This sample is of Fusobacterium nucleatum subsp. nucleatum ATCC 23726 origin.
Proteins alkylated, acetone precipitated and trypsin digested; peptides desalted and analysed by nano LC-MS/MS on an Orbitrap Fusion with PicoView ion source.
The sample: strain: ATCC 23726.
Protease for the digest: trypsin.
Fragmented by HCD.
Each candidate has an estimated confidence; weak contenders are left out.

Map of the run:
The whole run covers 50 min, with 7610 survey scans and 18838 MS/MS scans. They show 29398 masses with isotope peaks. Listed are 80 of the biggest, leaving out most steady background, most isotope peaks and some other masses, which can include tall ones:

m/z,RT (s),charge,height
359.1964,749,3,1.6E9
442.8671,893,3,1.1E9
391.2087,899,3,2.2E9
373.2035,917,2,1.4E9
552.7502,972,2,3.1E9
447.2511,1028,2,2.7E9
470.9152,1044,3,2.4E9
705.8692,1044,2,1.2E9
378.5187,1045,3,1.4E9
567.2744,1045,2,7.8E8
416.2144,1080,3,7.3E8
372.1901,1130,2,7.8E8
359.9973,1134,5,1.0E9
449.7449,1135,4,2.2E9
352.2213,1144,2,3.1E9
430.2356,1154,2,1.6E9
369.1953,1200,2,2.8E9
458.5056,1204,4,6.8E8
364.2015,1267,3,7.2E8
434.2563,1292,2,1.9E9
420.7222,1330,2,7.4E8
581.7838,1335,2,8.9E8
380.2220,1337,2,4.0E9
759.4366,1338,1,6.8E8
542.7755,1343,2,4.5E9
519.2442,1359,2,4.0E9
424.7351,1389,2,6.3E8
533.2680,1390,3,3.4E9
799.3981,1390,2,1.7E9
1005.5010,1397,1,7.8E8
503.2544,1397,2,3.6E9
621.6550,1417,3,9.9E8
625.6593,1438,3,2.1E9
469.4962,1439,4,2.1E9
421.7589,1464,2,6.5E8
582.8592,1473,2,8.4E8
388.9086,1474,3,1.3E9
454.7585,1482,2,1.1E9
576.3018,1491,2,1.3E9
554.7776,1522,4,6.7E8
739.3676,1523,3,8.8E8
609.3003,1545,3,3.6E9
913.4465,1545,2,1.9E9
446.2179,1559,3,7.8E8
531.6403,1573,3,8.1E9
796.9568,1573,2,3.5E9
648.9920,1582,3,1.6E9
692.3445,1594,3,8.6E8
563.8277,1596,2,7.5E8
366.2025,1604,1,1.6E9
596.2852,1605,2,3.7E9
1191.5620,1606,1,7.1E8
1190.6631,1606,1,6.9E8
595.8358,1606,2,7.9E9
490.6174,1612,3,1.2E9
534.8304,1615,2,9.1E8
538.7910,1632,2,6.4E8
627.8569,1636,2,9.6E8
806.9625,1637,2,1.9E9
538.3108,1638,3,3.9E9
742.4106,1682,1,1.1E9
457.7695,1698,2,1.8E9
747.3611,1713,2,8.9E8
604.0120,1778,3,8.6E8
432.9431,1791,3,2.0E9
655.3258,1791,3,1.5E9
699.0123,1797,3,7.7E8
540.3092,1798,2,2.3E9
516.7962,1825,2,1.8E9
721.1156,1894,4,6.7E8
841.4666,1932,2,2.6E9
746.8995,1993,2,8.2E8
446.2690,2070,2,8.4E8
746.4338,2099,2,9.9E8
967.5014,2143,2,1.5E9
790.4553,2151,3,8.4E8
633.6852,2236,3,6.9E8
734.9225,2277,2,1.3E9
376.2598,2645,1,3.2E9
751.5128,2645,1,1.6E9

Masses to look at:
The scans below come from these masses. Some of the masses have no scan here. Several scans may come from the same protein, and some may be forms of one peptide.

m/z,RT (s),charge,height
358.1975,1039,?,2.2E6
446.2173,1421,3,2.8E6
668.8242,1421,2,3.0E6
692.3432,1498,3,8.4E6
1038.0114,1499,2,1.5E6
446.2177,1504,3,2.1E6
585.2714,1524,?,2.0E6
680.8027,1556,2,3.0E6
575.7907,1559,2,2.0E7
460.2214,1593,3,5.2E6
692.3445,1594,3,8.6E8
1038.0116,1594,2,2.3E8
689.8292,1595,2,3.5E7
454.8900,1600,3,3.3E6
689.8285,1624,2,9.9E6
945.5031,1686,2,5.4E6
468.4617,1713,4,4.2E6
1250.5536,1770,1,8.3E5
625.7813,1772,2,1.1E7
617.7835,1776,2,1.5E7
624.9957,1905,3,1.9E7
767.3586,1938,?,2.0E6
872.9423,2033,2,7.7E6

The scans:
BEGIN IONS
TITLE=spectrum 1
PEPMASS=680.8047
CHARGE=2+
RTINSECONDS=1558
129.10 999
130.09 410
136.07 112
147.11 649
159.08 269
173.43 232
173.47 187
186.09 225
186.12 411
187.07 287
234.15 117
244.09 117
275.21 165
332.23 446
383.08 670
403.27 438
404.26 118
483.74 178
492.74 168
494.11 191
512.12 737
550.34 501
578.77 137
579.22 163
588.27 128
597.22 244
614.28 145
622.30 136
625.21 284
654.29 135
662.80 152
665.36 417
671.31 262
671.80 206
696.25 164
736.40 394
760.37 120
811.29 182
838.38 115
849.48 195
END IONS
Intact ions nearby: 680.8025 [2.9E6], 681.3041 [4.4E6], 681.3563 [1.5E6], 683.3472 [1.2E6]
Best candidate: DAGDELADFAGKK + an aluminium ion in place of three protons (+23.958 Da) (site open)
Conf.: very likely
From: Electron transfer flavoprotein FAD-binding domain protein (etfA, D5RDU7)
Assignments: 129.10 -> y1-18, 130.09 -> y1-17, 147.11 -> y1, 159.08 -> a2, 186.12 -> internal GK, 187.07 -> b2, 244.09 -> b3, 275.21 -> y2, 332.23 -> y3, 383.08 -> b4, 403.27 -> y4, 494.11 -> b5-18, 512.12 -> b5, 550.34 -> y5, 578.77 -> y11-18^2, 625.21 -> b6, 665.36 -> y6, 671.80 -> prec-18^2, 696.25 -> b7, 736.40 -> y7, 849.48 -> y8

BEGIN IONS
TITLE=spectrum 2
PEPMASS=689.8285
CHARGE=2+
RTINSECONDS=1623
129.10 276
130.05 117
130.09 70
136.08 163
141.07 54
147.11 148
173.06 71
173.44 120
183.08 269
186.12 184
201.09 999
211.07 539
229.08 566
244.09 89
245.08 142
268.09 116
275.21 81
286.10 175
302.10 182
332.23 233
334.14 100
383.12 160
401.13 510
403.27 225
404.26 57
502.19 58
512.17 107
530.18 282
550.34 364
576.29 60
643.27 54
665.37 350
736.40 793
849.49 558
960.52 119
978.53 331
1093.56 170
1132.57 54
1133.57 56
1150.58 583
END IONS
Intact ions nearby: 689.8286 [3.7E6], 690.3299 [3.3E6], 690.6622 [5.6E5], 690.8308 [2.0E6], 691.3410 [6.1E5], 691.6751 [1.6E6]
Relative to scan 1, this peptide measures about 18.05 Da heavier. Shared peaks include scan 1's y1, y2, y3, y4, y5, y6, y7 and y8. Moved by the same mass: scan 1's b4 to 401.13, b5 to 530.18.
Best candidate: [Acetyl]-DAGDELADFAGKK
Conf.: likely
From: Electron transfer flavoprotein FAD-binding domain protein (etfA, D5RDU7), if the peptide is right
Assignments: 129.10 -> y1-18, 130.05 -> a1, 130.09 -> y1-17, 147.11 -> y1, 173.06 -> internal GD, 186.12 -> internal GK, 201.09 -> a2, 211.07 -> b2-18, 229.08 -> b2, 244.09 -> internal AGD, 245.08 -> internal DE, 268.09 -> b3-18, 275.21 -> y2, 286.10 -> b3, 302.10 -> internal GDE, 332.23 -> y3, 334.14 -> internal ADF, 383.12 -> b4-18, 401.13 -> b4, 403.27 -> y4, 512.17 -> b5-18, 530.18 -> b5, 550.34 -> y5, 665.37 -> y6, 736.40 -> y7, 849.49 -> y8, 960.52 -> y9-18, 978.53 -> y9, 1093.56 -> y10, 1132.57 -> y11-18, 1133.57 -> y11-18 13C, 1150.58 -> y11

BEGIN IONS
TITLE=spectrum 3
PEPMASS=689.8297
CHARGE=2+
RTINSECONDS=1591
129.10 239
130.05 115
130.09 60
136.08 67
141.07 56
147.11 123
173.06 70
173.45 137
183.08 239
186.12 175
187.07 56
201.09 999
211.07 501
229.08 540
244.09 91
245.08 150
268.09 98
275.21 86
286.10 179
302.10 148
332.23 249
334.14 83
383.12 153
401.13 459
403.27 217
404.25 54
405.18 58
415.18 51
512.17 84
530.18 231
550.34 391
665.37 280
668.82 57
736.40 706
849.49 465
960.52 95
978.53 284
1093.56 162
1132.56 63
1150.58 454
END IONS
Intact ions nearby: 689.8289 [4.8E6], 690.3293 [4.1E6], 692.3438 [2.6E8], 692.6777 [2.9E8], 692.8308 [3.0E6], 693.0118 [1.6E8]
Relative to scan 1, this peptide measures about 18.05 Da heavier. Recurring here: that scan's y1, y2, y3, y4, y5, y6, y7 and y8. Moved by the same mass: that scan's b4 to 401.13, b5 to 530.18.
Best candidate: [Acetyl]-DAGDELADFAGKK
Conf.: likely
From: Electron transfer flavoprotein FAD-binding domain protein (etfA, D5RDU7), if the peptide is right
Assignments: 129.10 -> y1-18, 130.05 -> a1, 130.09 -> y1-17, 147.11 -> y1, 173.06 -> internal GD, 186.12 -> internal GK, 187.07 -> internal AD, 201.09 -> a2, 211.07 -> b2-18, 229.08 -> b2, 244.09 -> internal AGD, 245.08 -> internal DE, 268.09 -> b3-18, 275.21 -> y2, 286.10 -> b3, 302.10 -> internal GDE, 332.23 -> y3, 334.14 -> internal ADF, 383.12 -> b4-18, 401.13 -> b4, 403.27 -> y4, 405.18 -> internal ADFA, 415.18 -> internal GDEL, 512.17 -> b5-18, 530.18 -> b5, 550.34 -> y5, 665.37 -> y6, 736.40 -> y7, 849.49 -> y8, 960.52 -> y9-18, 978.53 -> y9, 1093.56 -> y10, 1132.56 -> y11-18, 1150.58 -> y11

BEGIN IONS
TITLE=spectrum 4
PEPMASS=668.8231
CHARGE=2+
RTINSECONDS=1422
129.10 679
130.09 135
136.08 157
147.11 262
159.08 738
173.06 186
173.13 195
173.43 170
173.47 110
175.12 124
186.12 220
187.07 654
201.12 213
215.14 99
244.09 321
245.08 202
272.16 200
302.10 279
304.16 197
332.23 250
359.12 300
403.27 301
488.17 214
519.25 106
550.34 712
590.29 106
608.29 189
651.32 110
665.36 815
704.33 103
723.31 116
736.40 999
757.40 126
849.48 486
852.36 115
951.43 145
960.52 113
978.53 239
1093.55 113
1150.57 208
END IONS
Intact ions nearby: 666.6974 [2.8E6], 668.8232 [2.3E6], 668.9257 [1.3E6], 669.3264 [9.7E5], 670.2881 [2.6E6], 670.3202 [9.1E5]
Compared with scan 1, the neutral mass is about 23.96 Da lighter. The peaks in common include that scan's b3, y1, y3, y4, y5, y6, y7 and y8. Moved by the same mass: scan 1's b4 to 359.12, b5 to 488.17.
Best candidate: DAGDELADFAGKK
Conf.: near certain
From: Electron transfer flavoprotein FAD-binding domain protein (etfA, D5RDU7)
Assignments: 129.10 -> y1-18, 130.09 -> y1-17, 147.11 -> y1, 159.08 -> a2, 173.06 -> internal GD, 186.12 -> internal GK, 187.07 -> b2, 244.09 -> b3, 245.08 -> internal DE, 302.10 -> internal GDE, 332.23 -> y3, 359.12 -> b4, 403.27 -> y4, 488.17 -> b5, 550.34 -> y5, 665.36 -> y6, 736.40 -> y7, 849.48 -> y8, 960.52 -> y9-18, 978.53 -> y9, 1093.55 -> y10, 1150.57 -> y11

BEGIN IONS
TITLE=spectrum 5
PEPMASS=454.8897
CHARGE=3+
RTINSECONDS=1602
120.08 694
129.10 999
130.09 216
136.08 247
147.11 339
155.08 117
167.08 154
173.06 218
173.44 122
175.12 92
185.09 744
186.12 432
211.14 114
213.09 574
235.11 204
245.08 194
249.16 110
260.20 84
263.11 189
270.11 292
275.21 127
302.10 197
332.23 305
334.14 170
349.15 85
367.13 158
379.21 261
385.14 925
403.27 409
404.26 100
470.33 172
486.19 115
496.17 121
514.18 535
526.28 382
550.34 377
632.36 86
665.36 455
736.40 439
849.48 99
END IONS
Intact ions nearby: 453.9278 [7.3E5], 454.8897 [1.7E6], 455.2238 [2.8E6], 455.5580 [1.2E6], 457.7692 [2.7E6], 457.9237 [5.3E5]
Compared with scan 4, the neutral mass is about 26.02 Da heavier. The peaks in common include that scan's y1, y3, y4, y5, y6, y7 and y8. Shifted by that mass: scan 4's b2 to 213.09, b3 to 270.11, b4 to 385.14, b5 to 514.18.
Best candidate: [Delta:H(2)C(2)]-DAGDELADFAGKK
Conf.: very likely
From: Electron transfer flavoprotein FAD-binding domain protein (etfA, D5RDU7)
Assignments: 120.08 -> immonium F, 129.10 -> y1-18, 130.09 -> y1-17, 147.11 -> y1, 173.06 -> internal GD, 185.09 -> a2, 186.12 -> internal GK, 213.09 -> b2, 235.11 -> internal DF-28, 245.08 -> internal DE, 263.11 -> internal DF, 270.11 -> b3, 275.21 -> y2, 302.10 -> internal GDE, 332.23 -> y3, 334.14 -> internal ADF, 385.14 -> b4, 403.27 -> y4, 496.17 -> b5-18, 514.18 -> b5, 550.34 -> y5, 665.36 -> y6, 736.40 -> y7, 849.48 -> y8

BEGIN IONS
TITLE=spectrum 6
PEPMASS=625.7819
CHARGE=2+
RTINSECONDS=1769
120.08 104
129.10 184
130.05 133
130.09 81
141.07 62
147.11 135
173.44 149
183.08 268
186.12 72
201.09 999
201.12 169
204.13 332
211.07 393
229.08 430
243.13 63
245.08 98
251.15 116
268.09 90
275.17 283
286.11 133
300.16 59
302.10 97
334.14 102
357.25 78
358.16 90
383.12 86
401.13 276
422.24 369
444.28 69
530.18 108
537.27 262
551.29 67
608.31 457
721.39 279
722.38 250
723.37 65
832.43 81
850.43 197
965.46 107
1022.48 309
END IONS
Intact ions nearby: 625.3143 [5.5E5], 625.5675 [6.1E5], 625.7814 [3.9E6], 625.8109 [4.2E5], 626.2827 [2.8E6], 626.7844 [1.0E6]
Best candidate: [Acetyl]-DAGDELADFAGK
Conf.: very likely
From: Electron transfer flavoprotein FAD-binding domain protein (etfA, D5RDU7)
Assignments: 120.08 -> immonium F, 129.10 -> y1-18, 130.05 -> a1, 130.09 -> y1-17, 147.11 -> y1, 186.12 -> y2-18, 201.09 -> a2, 204.13 -> y2, 211.07 -> b2-18, 229.08 -> b2, 243.13 -> internal EL, 245.08 -> internal DE, 268.09 -> b3-18, 275.17 -> y3, 286.11 -> b3, 300.16 -> internal LAD, 302.10 -> internal GDE, 334.14 -> internal ADF, 358.16 -> internal DEL, 383.12 -> b4-18, 401.13 -> b4, 422.24 -> y4, 530.18 -> b5, 537.27 -> y5, 608.31 -> y6, 721.39 -> y7, 832.43 -> y8-18, 850.43 -> y8, 965.46 -> y9, 1022.48 -> y10

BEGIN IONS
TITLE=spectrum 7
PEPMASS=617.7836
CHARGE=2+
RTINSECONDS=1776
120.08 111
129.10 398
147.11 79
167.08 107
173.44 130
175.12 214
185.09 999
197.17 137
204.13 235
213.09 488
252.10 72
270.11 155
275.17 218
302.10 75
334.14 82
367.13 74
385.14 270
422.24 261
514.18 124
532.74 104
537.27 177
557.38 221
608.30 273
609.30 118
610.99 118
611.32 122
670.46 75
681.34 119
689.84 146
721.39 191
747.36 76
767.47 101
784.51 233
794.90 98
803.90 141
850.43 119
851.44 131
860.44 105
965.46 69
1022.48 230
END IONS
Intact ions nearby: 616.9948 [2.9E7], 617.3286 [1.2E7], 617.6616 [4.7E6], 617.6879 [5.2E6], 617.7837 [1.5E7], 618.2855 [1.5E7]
Compared with scan 5, the neutral mass is about 128.09 Da lighter. Shared peaks include that scan's b2, b3, b4, b5 and y1. Shifted by that mass: scan 5's y3 to 204.13 (y2 here), y4 to 275.17 (y3 here), y5 to 422.24 (y4 here), y6 to 537.27 (y5 here), y7 to 608.30 (y6 here).
Best candidate: [Delta:H(2)C(2)]-DAGDELADFAGK
Conf.: very likely
From: Electron transfer flavoprotein FAD-binding domain protein (etfA, D5RDU7)
Assignments: 120.08 -> immonium F, 129.10 -> y1-18, 147.11 -> y1, 185.09 -> a2, 204.13 -> y2, 213.09 -> b2, 252.10 -> b3-18, 270.11 -> b3, 275.17 -> y3, 302.10 -> internal GDE, 334.14 -> internal ADF, 367.13 -> b4-18, 385.14 -> b4, 422.24 -> y4, 514.18 -> b5, 537.27 -> y5, 608.30 -> y6, 721.39 -> y7, 850.43 -> y8, 965.46 -> y9, 1022.48 -> y10

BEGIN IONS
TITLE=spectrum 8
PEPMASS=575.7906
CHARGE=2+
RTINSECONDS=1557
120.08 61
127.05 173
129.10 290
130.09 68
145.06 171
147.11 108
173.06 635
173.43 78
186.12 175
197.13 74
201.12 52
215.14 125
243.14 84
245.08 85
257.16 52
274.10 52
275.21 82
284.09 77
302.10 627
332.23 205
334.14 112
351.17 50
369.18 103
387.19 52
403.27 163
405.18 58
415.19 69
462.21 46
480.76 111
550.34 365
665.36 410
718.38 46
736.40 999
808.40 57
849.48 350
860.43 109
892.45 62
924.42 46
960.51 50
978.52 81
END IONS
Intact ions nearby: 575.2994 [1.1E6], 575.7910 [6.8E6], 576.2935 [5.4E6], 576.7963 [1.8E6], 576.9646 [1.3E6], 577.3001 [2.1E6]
Against scan 4, the neutral mass is about 186.06 Da lighter. The peaks in common include scan 4's y1, y3, y4, y5, y6, y7, y8 and y9. Moved by the same mass: scan 4's b4 to 173.06 (b2 here), b5 to 302.10 (b3 here).
Best candidate: GDELADFAGKK
Conf.: near certain
From: Electron transfer flavoprotein FAD-binding domain protein (etfA, D5RDU7)
Assignments: 120.08 -> immonium F, 129.10 -> y1-18, 130.09 -> y1-17, 145.06 -> a2, 147.11 -> y1, 173.06 -> b2, 186.12 -> internal GK, 215.14 -> internal EL-28, 243.14 -> internal EL, 245.08 -> internal DE, 257.16 -> internal AGK, 274.10 -> a3, 275.21 -> y2, 284.09 -> b3-18, 302.10 -> b3, 332.23 -> y3, 334.14 -> internal ADF, 387.19 -> a4, 403.27 -> y4, 405.18 -> internal ADFA, 415.19 -> b4, 480.76 -> y9-18^2, 550.34 -> y5, 665.36 -> y6, 718.38 -> y7-18, 736.40 -> y7, 849.48 -> y8, 978.52 -> y9

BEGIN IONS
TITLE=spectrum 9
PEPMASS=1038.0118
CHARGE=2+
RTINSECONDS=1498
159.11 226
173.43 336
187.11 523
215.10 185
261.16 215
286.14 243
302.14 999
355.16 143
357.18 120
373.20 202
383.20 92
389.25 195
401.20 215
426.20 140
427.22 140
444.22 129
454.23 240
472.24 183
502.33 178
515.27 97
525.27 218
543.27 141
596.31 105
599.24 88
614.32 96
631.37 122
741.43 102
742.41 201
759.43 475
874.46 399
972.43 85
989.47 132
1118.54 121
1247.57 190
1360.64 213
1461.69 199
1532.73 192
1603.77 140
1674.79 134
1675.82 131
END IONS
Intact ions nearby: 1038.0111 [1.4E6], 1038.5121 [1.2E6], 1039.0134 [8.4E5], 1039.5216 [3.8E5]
Best candidate: SVDVAAATLEEDDQELKNK
Conf.: near certain
From: Electron transfer flavoprotein FAD-binding domain protein (etfA, D5RDU7)
Assignments: 159.11 -> a2, 187.11 -> b2, 215.10 -> internal VD, 261.16 -> y2, 286.14 -> internal DVA, 302.14 -> b3, 383.20 -> b4-18, 389.25 -> y3, 401.20 -> b4, 454.23 -> b5-18, 472.24 -> b5, 502.33 -> y4, 525.27 -> b6-18, 543.27 -> b6, 596.31 -> b7-18, 614.32 -> b7, 631.37 -> y5, 741.43 -> y6-18, 742.41 -> y6-17, 759.43 -> y6, 874.46 -> y7, 989.47 -> y8, 1118.54 -> y9, 1247.57 -> y10, 1360.64 -> y11, 1461.69 -> y12, 1532.73 -> y13, 1603.77 -> y14, 1674.79 -> y15

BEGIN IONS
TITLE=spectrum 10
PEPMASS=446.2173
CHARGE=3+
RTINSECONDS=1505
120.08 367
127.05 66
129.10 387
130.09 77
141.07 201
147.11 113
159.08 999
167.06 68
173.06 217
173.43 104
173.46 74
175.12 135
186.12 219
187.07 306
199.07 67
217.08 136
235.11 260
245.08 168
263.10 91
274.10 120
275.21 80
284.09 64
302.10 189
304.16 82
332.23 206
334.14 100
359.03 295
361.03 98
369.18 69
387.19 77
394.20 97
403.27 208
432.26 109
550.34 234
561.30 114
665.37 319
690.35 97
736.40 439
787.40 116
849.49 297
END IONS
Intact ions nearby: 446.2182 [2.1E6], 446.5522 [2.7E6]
The same neutral mass as scan 4, at another charge. Recurring here: that scan's b2, y1, y3, y4, y5, y6, y7 and y8.
Best candidate: DAGDELADFAGKK
Conf.: near certain
From: Electron transfer flavoprotein FAD-binding domain protein (etfA, D5RDU7)
Assignments: 120.08 -> immonium F, 129.10 -> y1-18, 130.09 -> y1-17, 147.11 -> y1, 159.08 -> a2, 173.06 -> internal GD, 186.12 -> internal GK, 187.07 -> b2, 217.08 -> internal DE-28, 235.11 -> internal DF-28, 245.08 -> internal DE, 263.10 -> internal DF, 275.21 -> y2, 284.09 -> internal GDE-18, 302.10 -> internal GDE, 332.23 -> y3, 334.14 -> internal ADF, 403.27 -> y4, 550.34 -> y5, 665.37 -> y6, 736.40 -> y7, 849.49 -> y8

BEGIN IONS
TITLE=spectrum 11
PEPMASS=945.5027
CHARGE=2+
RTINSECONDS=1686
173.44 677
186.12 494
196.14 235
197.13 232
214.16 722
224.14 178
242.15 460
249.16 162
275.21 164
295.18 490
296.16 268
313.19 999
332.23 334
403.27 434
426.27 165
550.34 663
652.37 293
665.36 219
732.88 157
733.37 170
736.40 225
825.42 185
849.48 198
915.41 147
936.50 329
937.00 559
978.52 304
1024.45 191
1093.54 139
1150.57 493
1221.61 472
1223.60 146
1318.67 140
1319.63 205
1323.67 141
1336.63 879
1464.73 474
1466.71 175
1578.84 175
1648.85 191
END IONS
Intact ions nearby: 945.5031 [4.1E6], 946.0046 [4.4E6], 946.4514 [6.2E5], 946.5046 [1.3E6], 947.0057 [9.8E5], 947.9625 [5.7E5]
Relative to scan 4, the neutral mass is about 553.36 Da heavier. The peaks in common include scan 4's y4, y5, y6, y7, y8, y9, y10 and y11.
Best candidate: QIALKDAGDELADFAGKK
Conf.: near certain
From: Electron transfer flavoprotein FAD-binding domain protein (etfA, D5RDU7)
Assignments: 186.12 -> internal GK, 214.16 -> a2, 224.14 -> b2-18, 242.15 -> b2, 275.21 -> y2, 295.18 -> b3-18, 296.16 -> b3-17, 313.19 -> b3, 332.23 -> y3, 403.27 -> y4, 426.27 -> b4, 550.34 -> y5, 652.37 -> b6-17, 665.36 -> y6, 732.88 -> y14^2, 733.37 -> y14^2 13C, 736.40 -> y7, 849.48 -> y8, 936.50 -> prec-18^2, 937.00 -> prec-17^2, 978.52 -> y9, 1093.54 -> y10, 1150.57 -> y11, 1221.61 -> y12, 1319.63 -> y13-17, 1336.63 -> y13, 1464.73 -> y14, 1648.85 -> y16

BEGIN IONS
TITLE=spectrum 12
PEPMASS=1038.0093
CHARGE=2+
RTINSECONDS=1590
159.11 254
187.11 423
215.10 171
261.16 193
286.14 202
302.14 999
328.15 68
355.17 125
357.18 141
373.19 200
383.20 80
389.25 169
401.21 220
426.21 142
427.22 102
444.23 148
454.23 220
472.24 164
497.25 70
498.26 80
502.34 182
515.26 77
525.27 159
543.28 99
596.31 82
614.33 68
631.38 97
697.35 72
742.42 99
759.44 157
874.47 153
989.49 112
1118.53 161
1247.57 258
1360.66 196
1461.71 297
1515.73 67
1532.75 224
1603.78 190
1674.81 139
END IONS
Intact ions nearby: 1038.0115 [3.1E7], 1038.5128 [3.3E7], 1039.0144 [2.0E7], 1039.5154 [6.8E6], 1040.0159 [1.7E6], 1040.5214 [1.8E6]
The same precursor as scan 9, but 2 min later. The peaks in common include scan 9's y7, y9, y10, y11, y12, y13, y14 and y15.
Best candidate: SVDVAAATLEEDDQELKNK
Conf.: near certain
From: Electron transfer flavoprotein FAD-binding domain protein (etfA, D5RDU7)
Assignments: 159.11 -> a2, 187.11 -> b2, 215.10 -> internal VD, 261.16 -> y2, 286.14 -> internal DVA, 302.14 -> b3, 383.20 -> b4-18, 389.25 -> y3, 401.21 -> b4, 454.23 -> b5-18, 472.24 -> b5, 502.34 -> y4, 525.27 -> b6-18, 543.28 -> b6, 596.31 -> b7-18, 631.38 -> y5, 697.35 -> b8-18, 742.42 -> y6-17, 759.44 -> y6, 874.47 -> y7, 989.49 -> y8, 1118.53 -> y9, 1247.57 -> y10, 1360.66 -> y11, 1461.71 -> y12, 1515.73 -> y13-17, 1532.75 -> y13, 1603.78 -> y14, 1674.81 -> y15

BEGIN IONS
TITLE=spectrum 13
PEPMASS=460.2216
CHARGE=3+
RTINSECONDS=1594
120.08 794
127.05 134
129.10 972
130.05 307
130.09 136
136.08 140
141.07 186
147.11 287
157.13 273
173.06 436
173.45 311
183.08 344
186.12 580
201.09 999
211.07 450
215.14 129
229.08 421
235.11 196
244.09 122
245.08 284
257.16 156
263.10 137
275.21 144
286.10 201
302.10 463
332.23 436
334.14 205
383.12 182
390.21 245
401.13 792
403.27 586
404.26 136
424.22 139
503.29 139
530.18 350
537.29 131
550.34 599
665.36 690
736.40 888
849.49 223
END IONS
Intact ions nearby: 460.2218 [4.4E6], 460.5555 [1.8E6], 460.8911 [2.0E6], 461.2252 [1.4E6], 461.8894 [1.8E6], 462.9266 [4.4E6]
Relative to scan 4, the neutral mass is about 42.01 Da heavier. Shared peaks include that scan's y1, y3, y4, y5, y6, y7 and y8. Shifted by that mass: scan 4's b2 to 229.08, b3 to 286.10, b4 to 401.13, b5 to 530.18.
Best candidate: [Acetyl]-DAGDELADFAGKK
Conf.: very likely
From: Electron transfer flavoprotein FAD-binding domain protein (etfA, D5RDU7)
Assignments: 120.08 -> immonium F, 129.10 -> y1-18, 130.05 -> a1, 130.09 -> y1-17, 147.11 -> y1, 173.06 -> internal GD, 186.12 -> internal GK, 201.09 -> a2, 211.07 -> b2-18, 229.08 -> b2, 235.11 -> internal DF-28, 244.09 -> internal AGD, 245.08 -> internal DE, 257.16 -> internal AGK, 263.10 -> internal DF, 275.21 -> y2, 286.10 -> b3, 302.10 -> internal GDE, 332.23 -> y3, 334.14 -> internal ADF, 383.12 -> b4-18, 401.13 -> b4, 403.27 -> y4, 530.18 -> b5, 550.34 -> y5, 665.36 -> y6, 736.40 -> y7, 849.49 -> y8

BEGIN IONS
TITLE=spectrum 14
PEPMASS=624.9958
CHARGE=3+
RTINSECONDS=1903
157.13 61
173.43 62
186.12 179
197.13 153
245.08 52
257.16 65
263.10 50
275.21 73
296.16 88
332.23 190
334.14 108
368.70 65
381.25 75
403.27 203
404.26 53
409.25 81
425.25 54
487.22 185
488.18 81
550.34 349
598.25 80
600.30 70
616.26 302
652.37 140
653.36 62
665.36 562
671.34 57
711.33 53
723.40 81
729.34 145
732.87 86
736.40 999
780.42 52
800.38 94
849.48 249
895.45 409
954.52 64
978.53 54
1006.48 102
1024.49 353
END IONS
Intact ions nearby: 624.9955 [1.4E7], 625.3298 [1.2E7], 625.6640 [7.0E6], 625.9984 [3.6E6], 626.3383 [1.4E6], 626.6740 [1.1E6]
Relative to scan 11, the neutral mass is about 17.03 Da lighter. Shared peaks include scan 11's y3, y4, y5, y6, y7, y8, y9 and y14^2. Moved by the same mass: scan 11's b3 to 296.16, b4 to 409.25.
Best candidate: [Gln->pyro-Glu]-QIALKDAGDELADFAGKK
Conf.: near certain
From: Electron transfer flavoprotein FAD-binding domain protein (etfA, D5RDU7)
Assignments: 186.12 -> internal GK, 197.13 -> a2, 245.08 -> internal DE, 257.16 -> internal AGK, 263.10 -> internal DF, 275.21 -> y2, 296.16 -> b3, 332.23 -> y3, 334.14 -> internal ADF, 368.70 -> y7^2, 381.25 -> a4, 403.27 -> y4, 409.25 -> b4, 425.25 -> y8^2, 550.34 -> y5, 652.37 -> b6, 665.36 -> y6, 723.40 -> b7, 732.87 -> y14^2, 736.40 -> y7, 780.42 -> b8, 849.48 -> y8, 895.45 -> b9, 978.53 -> y9, 1006.48 -> b10-18, 1024.49 -> b10

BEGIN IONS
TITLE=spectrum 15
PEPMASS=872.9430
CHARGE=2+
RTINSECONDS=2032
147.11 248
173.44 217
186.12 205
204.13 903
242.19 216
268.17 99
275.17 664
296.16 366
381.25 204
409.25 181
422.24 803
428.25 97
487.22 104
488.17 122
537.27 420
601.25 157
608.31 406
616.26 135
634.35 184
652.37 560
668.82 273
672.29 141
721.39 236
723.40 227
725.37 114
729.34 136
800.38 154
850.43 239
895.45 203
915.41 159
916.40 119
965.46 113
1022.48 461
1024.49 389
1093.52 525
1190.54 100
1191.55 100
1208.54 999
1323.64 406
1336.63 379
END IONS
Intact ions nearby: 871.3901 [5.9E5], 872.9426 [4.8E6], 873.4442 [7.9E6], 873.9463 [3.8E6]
Against scan 14, the neutral mass is about 128.09 Da lighter. The peaks in common include that scan's b3, b4, b6, b7, b9 and b10. Shifted by that mass: that scan's y2 to 147.11 (y1 here), y3 to 204.13 (y2 here), y4 to 275.17 (y3 here), y5 to 422.24 (y4 here), y6 to 537.27 (y5 here).
Best candidate: [Gln->pyro-Glu]-QIALKDAGDELADFAGK
Conf.: near certain
From: Electron transfer flavoprotein FAD-binding domain protein (etfA, D5RDU7)
Assignments: 147.11 -> y1, 186.12 -> y2-18, 204.13 -> y2, 242.19 -> internal LK, 268.17 -> a3, 275.17 -> y3, 296.16 -> b3, 381.25 -> a4, 409.25 -> b4, 422.24 -> y4, 428.25 -> internal ALKD, 537.27 -> y5, 608.31 -> y6, 634.35 -> b6-18, 652.37 -> b6, 668.82 -> y13^2, 721.39 -> y7, 723.40 -> b7, 725.37 -> y14^2, 850.43 -> y8, 895.45 -> b9, 965.46 -> y9, 1022.48 -> y10, 1024.49 -> b10, 1093.52 -> y11, 1190.54 -> y12-18, 1191.55 -> y12-18 13C, 1208.54 -> y12, 1323.64 -> b13, 1336.63 -> y13

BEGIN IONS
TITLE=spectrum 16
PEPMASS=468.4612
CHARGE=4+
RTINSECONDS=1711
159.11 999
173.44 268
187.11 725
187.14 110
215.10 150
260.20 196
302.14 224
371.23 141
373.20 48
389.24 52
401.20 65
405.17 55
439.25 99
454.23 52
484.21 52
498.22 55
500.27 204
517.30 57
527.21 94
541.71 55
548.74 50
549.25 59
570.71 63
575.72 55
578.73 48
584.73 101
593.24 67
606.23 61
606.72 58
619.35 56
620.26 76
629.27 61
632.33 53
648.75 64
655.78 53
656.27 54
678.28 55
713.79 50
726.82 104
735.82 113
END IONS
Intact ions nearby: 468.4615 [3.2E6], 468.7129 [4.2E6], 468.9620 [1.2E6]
Compared with scan 12, this peptide measures about 204.19 Da lighter. The peaks in common include that scan's b2, b3 and b4.
Best candidate: SVDVAAATLEEDDQELK with a calcium ion in place of two protons (+37.947 Da) (unlocalised)
Conf.: very likely
From: Electron transfer flavoprotein FAD-binding domain protein (etfA, D5RDU7)
Assignments: 159.11 -> a2, 187.11 -> b2, 215.10 -> internal VD, 260.20 -> y2, 302.14 -> b3, 371.23 -> y3-18, 389.24 -> y3, 401.20 -> b4, 454.23 -> b5-18, 500.27 -> y4-17, 517.30 -> y4, 578.73 -> y9^2, 620.26 -> y10-18^2, 629.27 -> y10^2, 632.33 -> y5, 655.78 -> y11-18^2, 656.27 -> y11-17^2, 726.82 -> y13-18^2, 735.82 -> y13^2

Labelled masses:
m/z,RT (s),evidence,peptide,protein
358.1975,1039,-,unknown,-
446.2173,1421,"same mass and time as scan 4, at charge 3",DAGDELADFAGKK,etfA
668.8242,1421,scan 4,DAGDELADFAGKK,etfA
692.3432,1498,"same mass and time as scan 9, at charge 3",SVDVAAATLEEDDQELKNK,etfA
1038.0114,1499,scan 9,SVDVAAATLEEDDQELKNK,etfA
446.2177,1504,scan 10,DAGDELADFAGKK,etfA
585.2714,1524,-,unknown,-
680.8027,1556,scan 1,"DAGDELADFAGKK plus an aluminium ion in place of three protons (+23.958 Da), site not determined",etfA
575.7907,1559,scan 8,GDELADFAGKK,etfA
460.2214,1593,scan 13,[Acetyl]-DAGDELADFAGKK,etfA
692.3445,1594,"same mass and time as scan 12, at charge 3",SVDVAAATLEEDDQELKNK,etfA
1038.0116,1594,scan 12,SVDVAAATLEEDDQELKNK,etfA
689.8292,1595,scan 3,[Acetyl]-DAGDELADFAGKK (uncertain),"etfA, if the peptide is right"
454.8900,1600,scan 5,[Delta:H(2)C(2)]-DAGDELADFAGKK,etfA
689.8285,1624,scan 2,[Acetyl]-DAGDELADFAGKK (uncertain),"etfA, if the peptide is right"
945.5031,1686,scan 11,QIALKDAGDELADFAGKK,etfA
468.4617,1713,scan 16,SVDVAAATLEEDDQELK with a calcium ion in place of two protons (+37.947 Da); the site is not settled,etfA
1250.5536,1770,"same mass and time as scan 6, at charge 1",[Acetyl]-DAGDELADFAGK,etfA
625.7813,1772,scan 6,[Acetyl]-DAGDELADFAGK,etfA
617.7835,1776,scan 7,[Delta:H(2)C(2)]-DAGDELADFAGK,etfA
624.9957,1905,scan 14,[Gln->pyro-Glu]-QIALKDAGDELADFAGKK,etfA
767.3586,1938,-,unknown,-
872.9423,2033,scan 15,[Gln->pyro-Glu]-QIALKDAGDELADFAGK,etfA

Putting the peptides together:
- Scans 1, 4, 5, 6, 7, 8, 9, 10, 11, 12, 13, 14, 15 and 16: 7 peptides of Electron transfer flavoprotein FAD-binding domain protein (etfA, D5RDU7). These scans cover residues 41-58 and 64-82 of its 391 residues. Scans 2 and 3 may belong here too.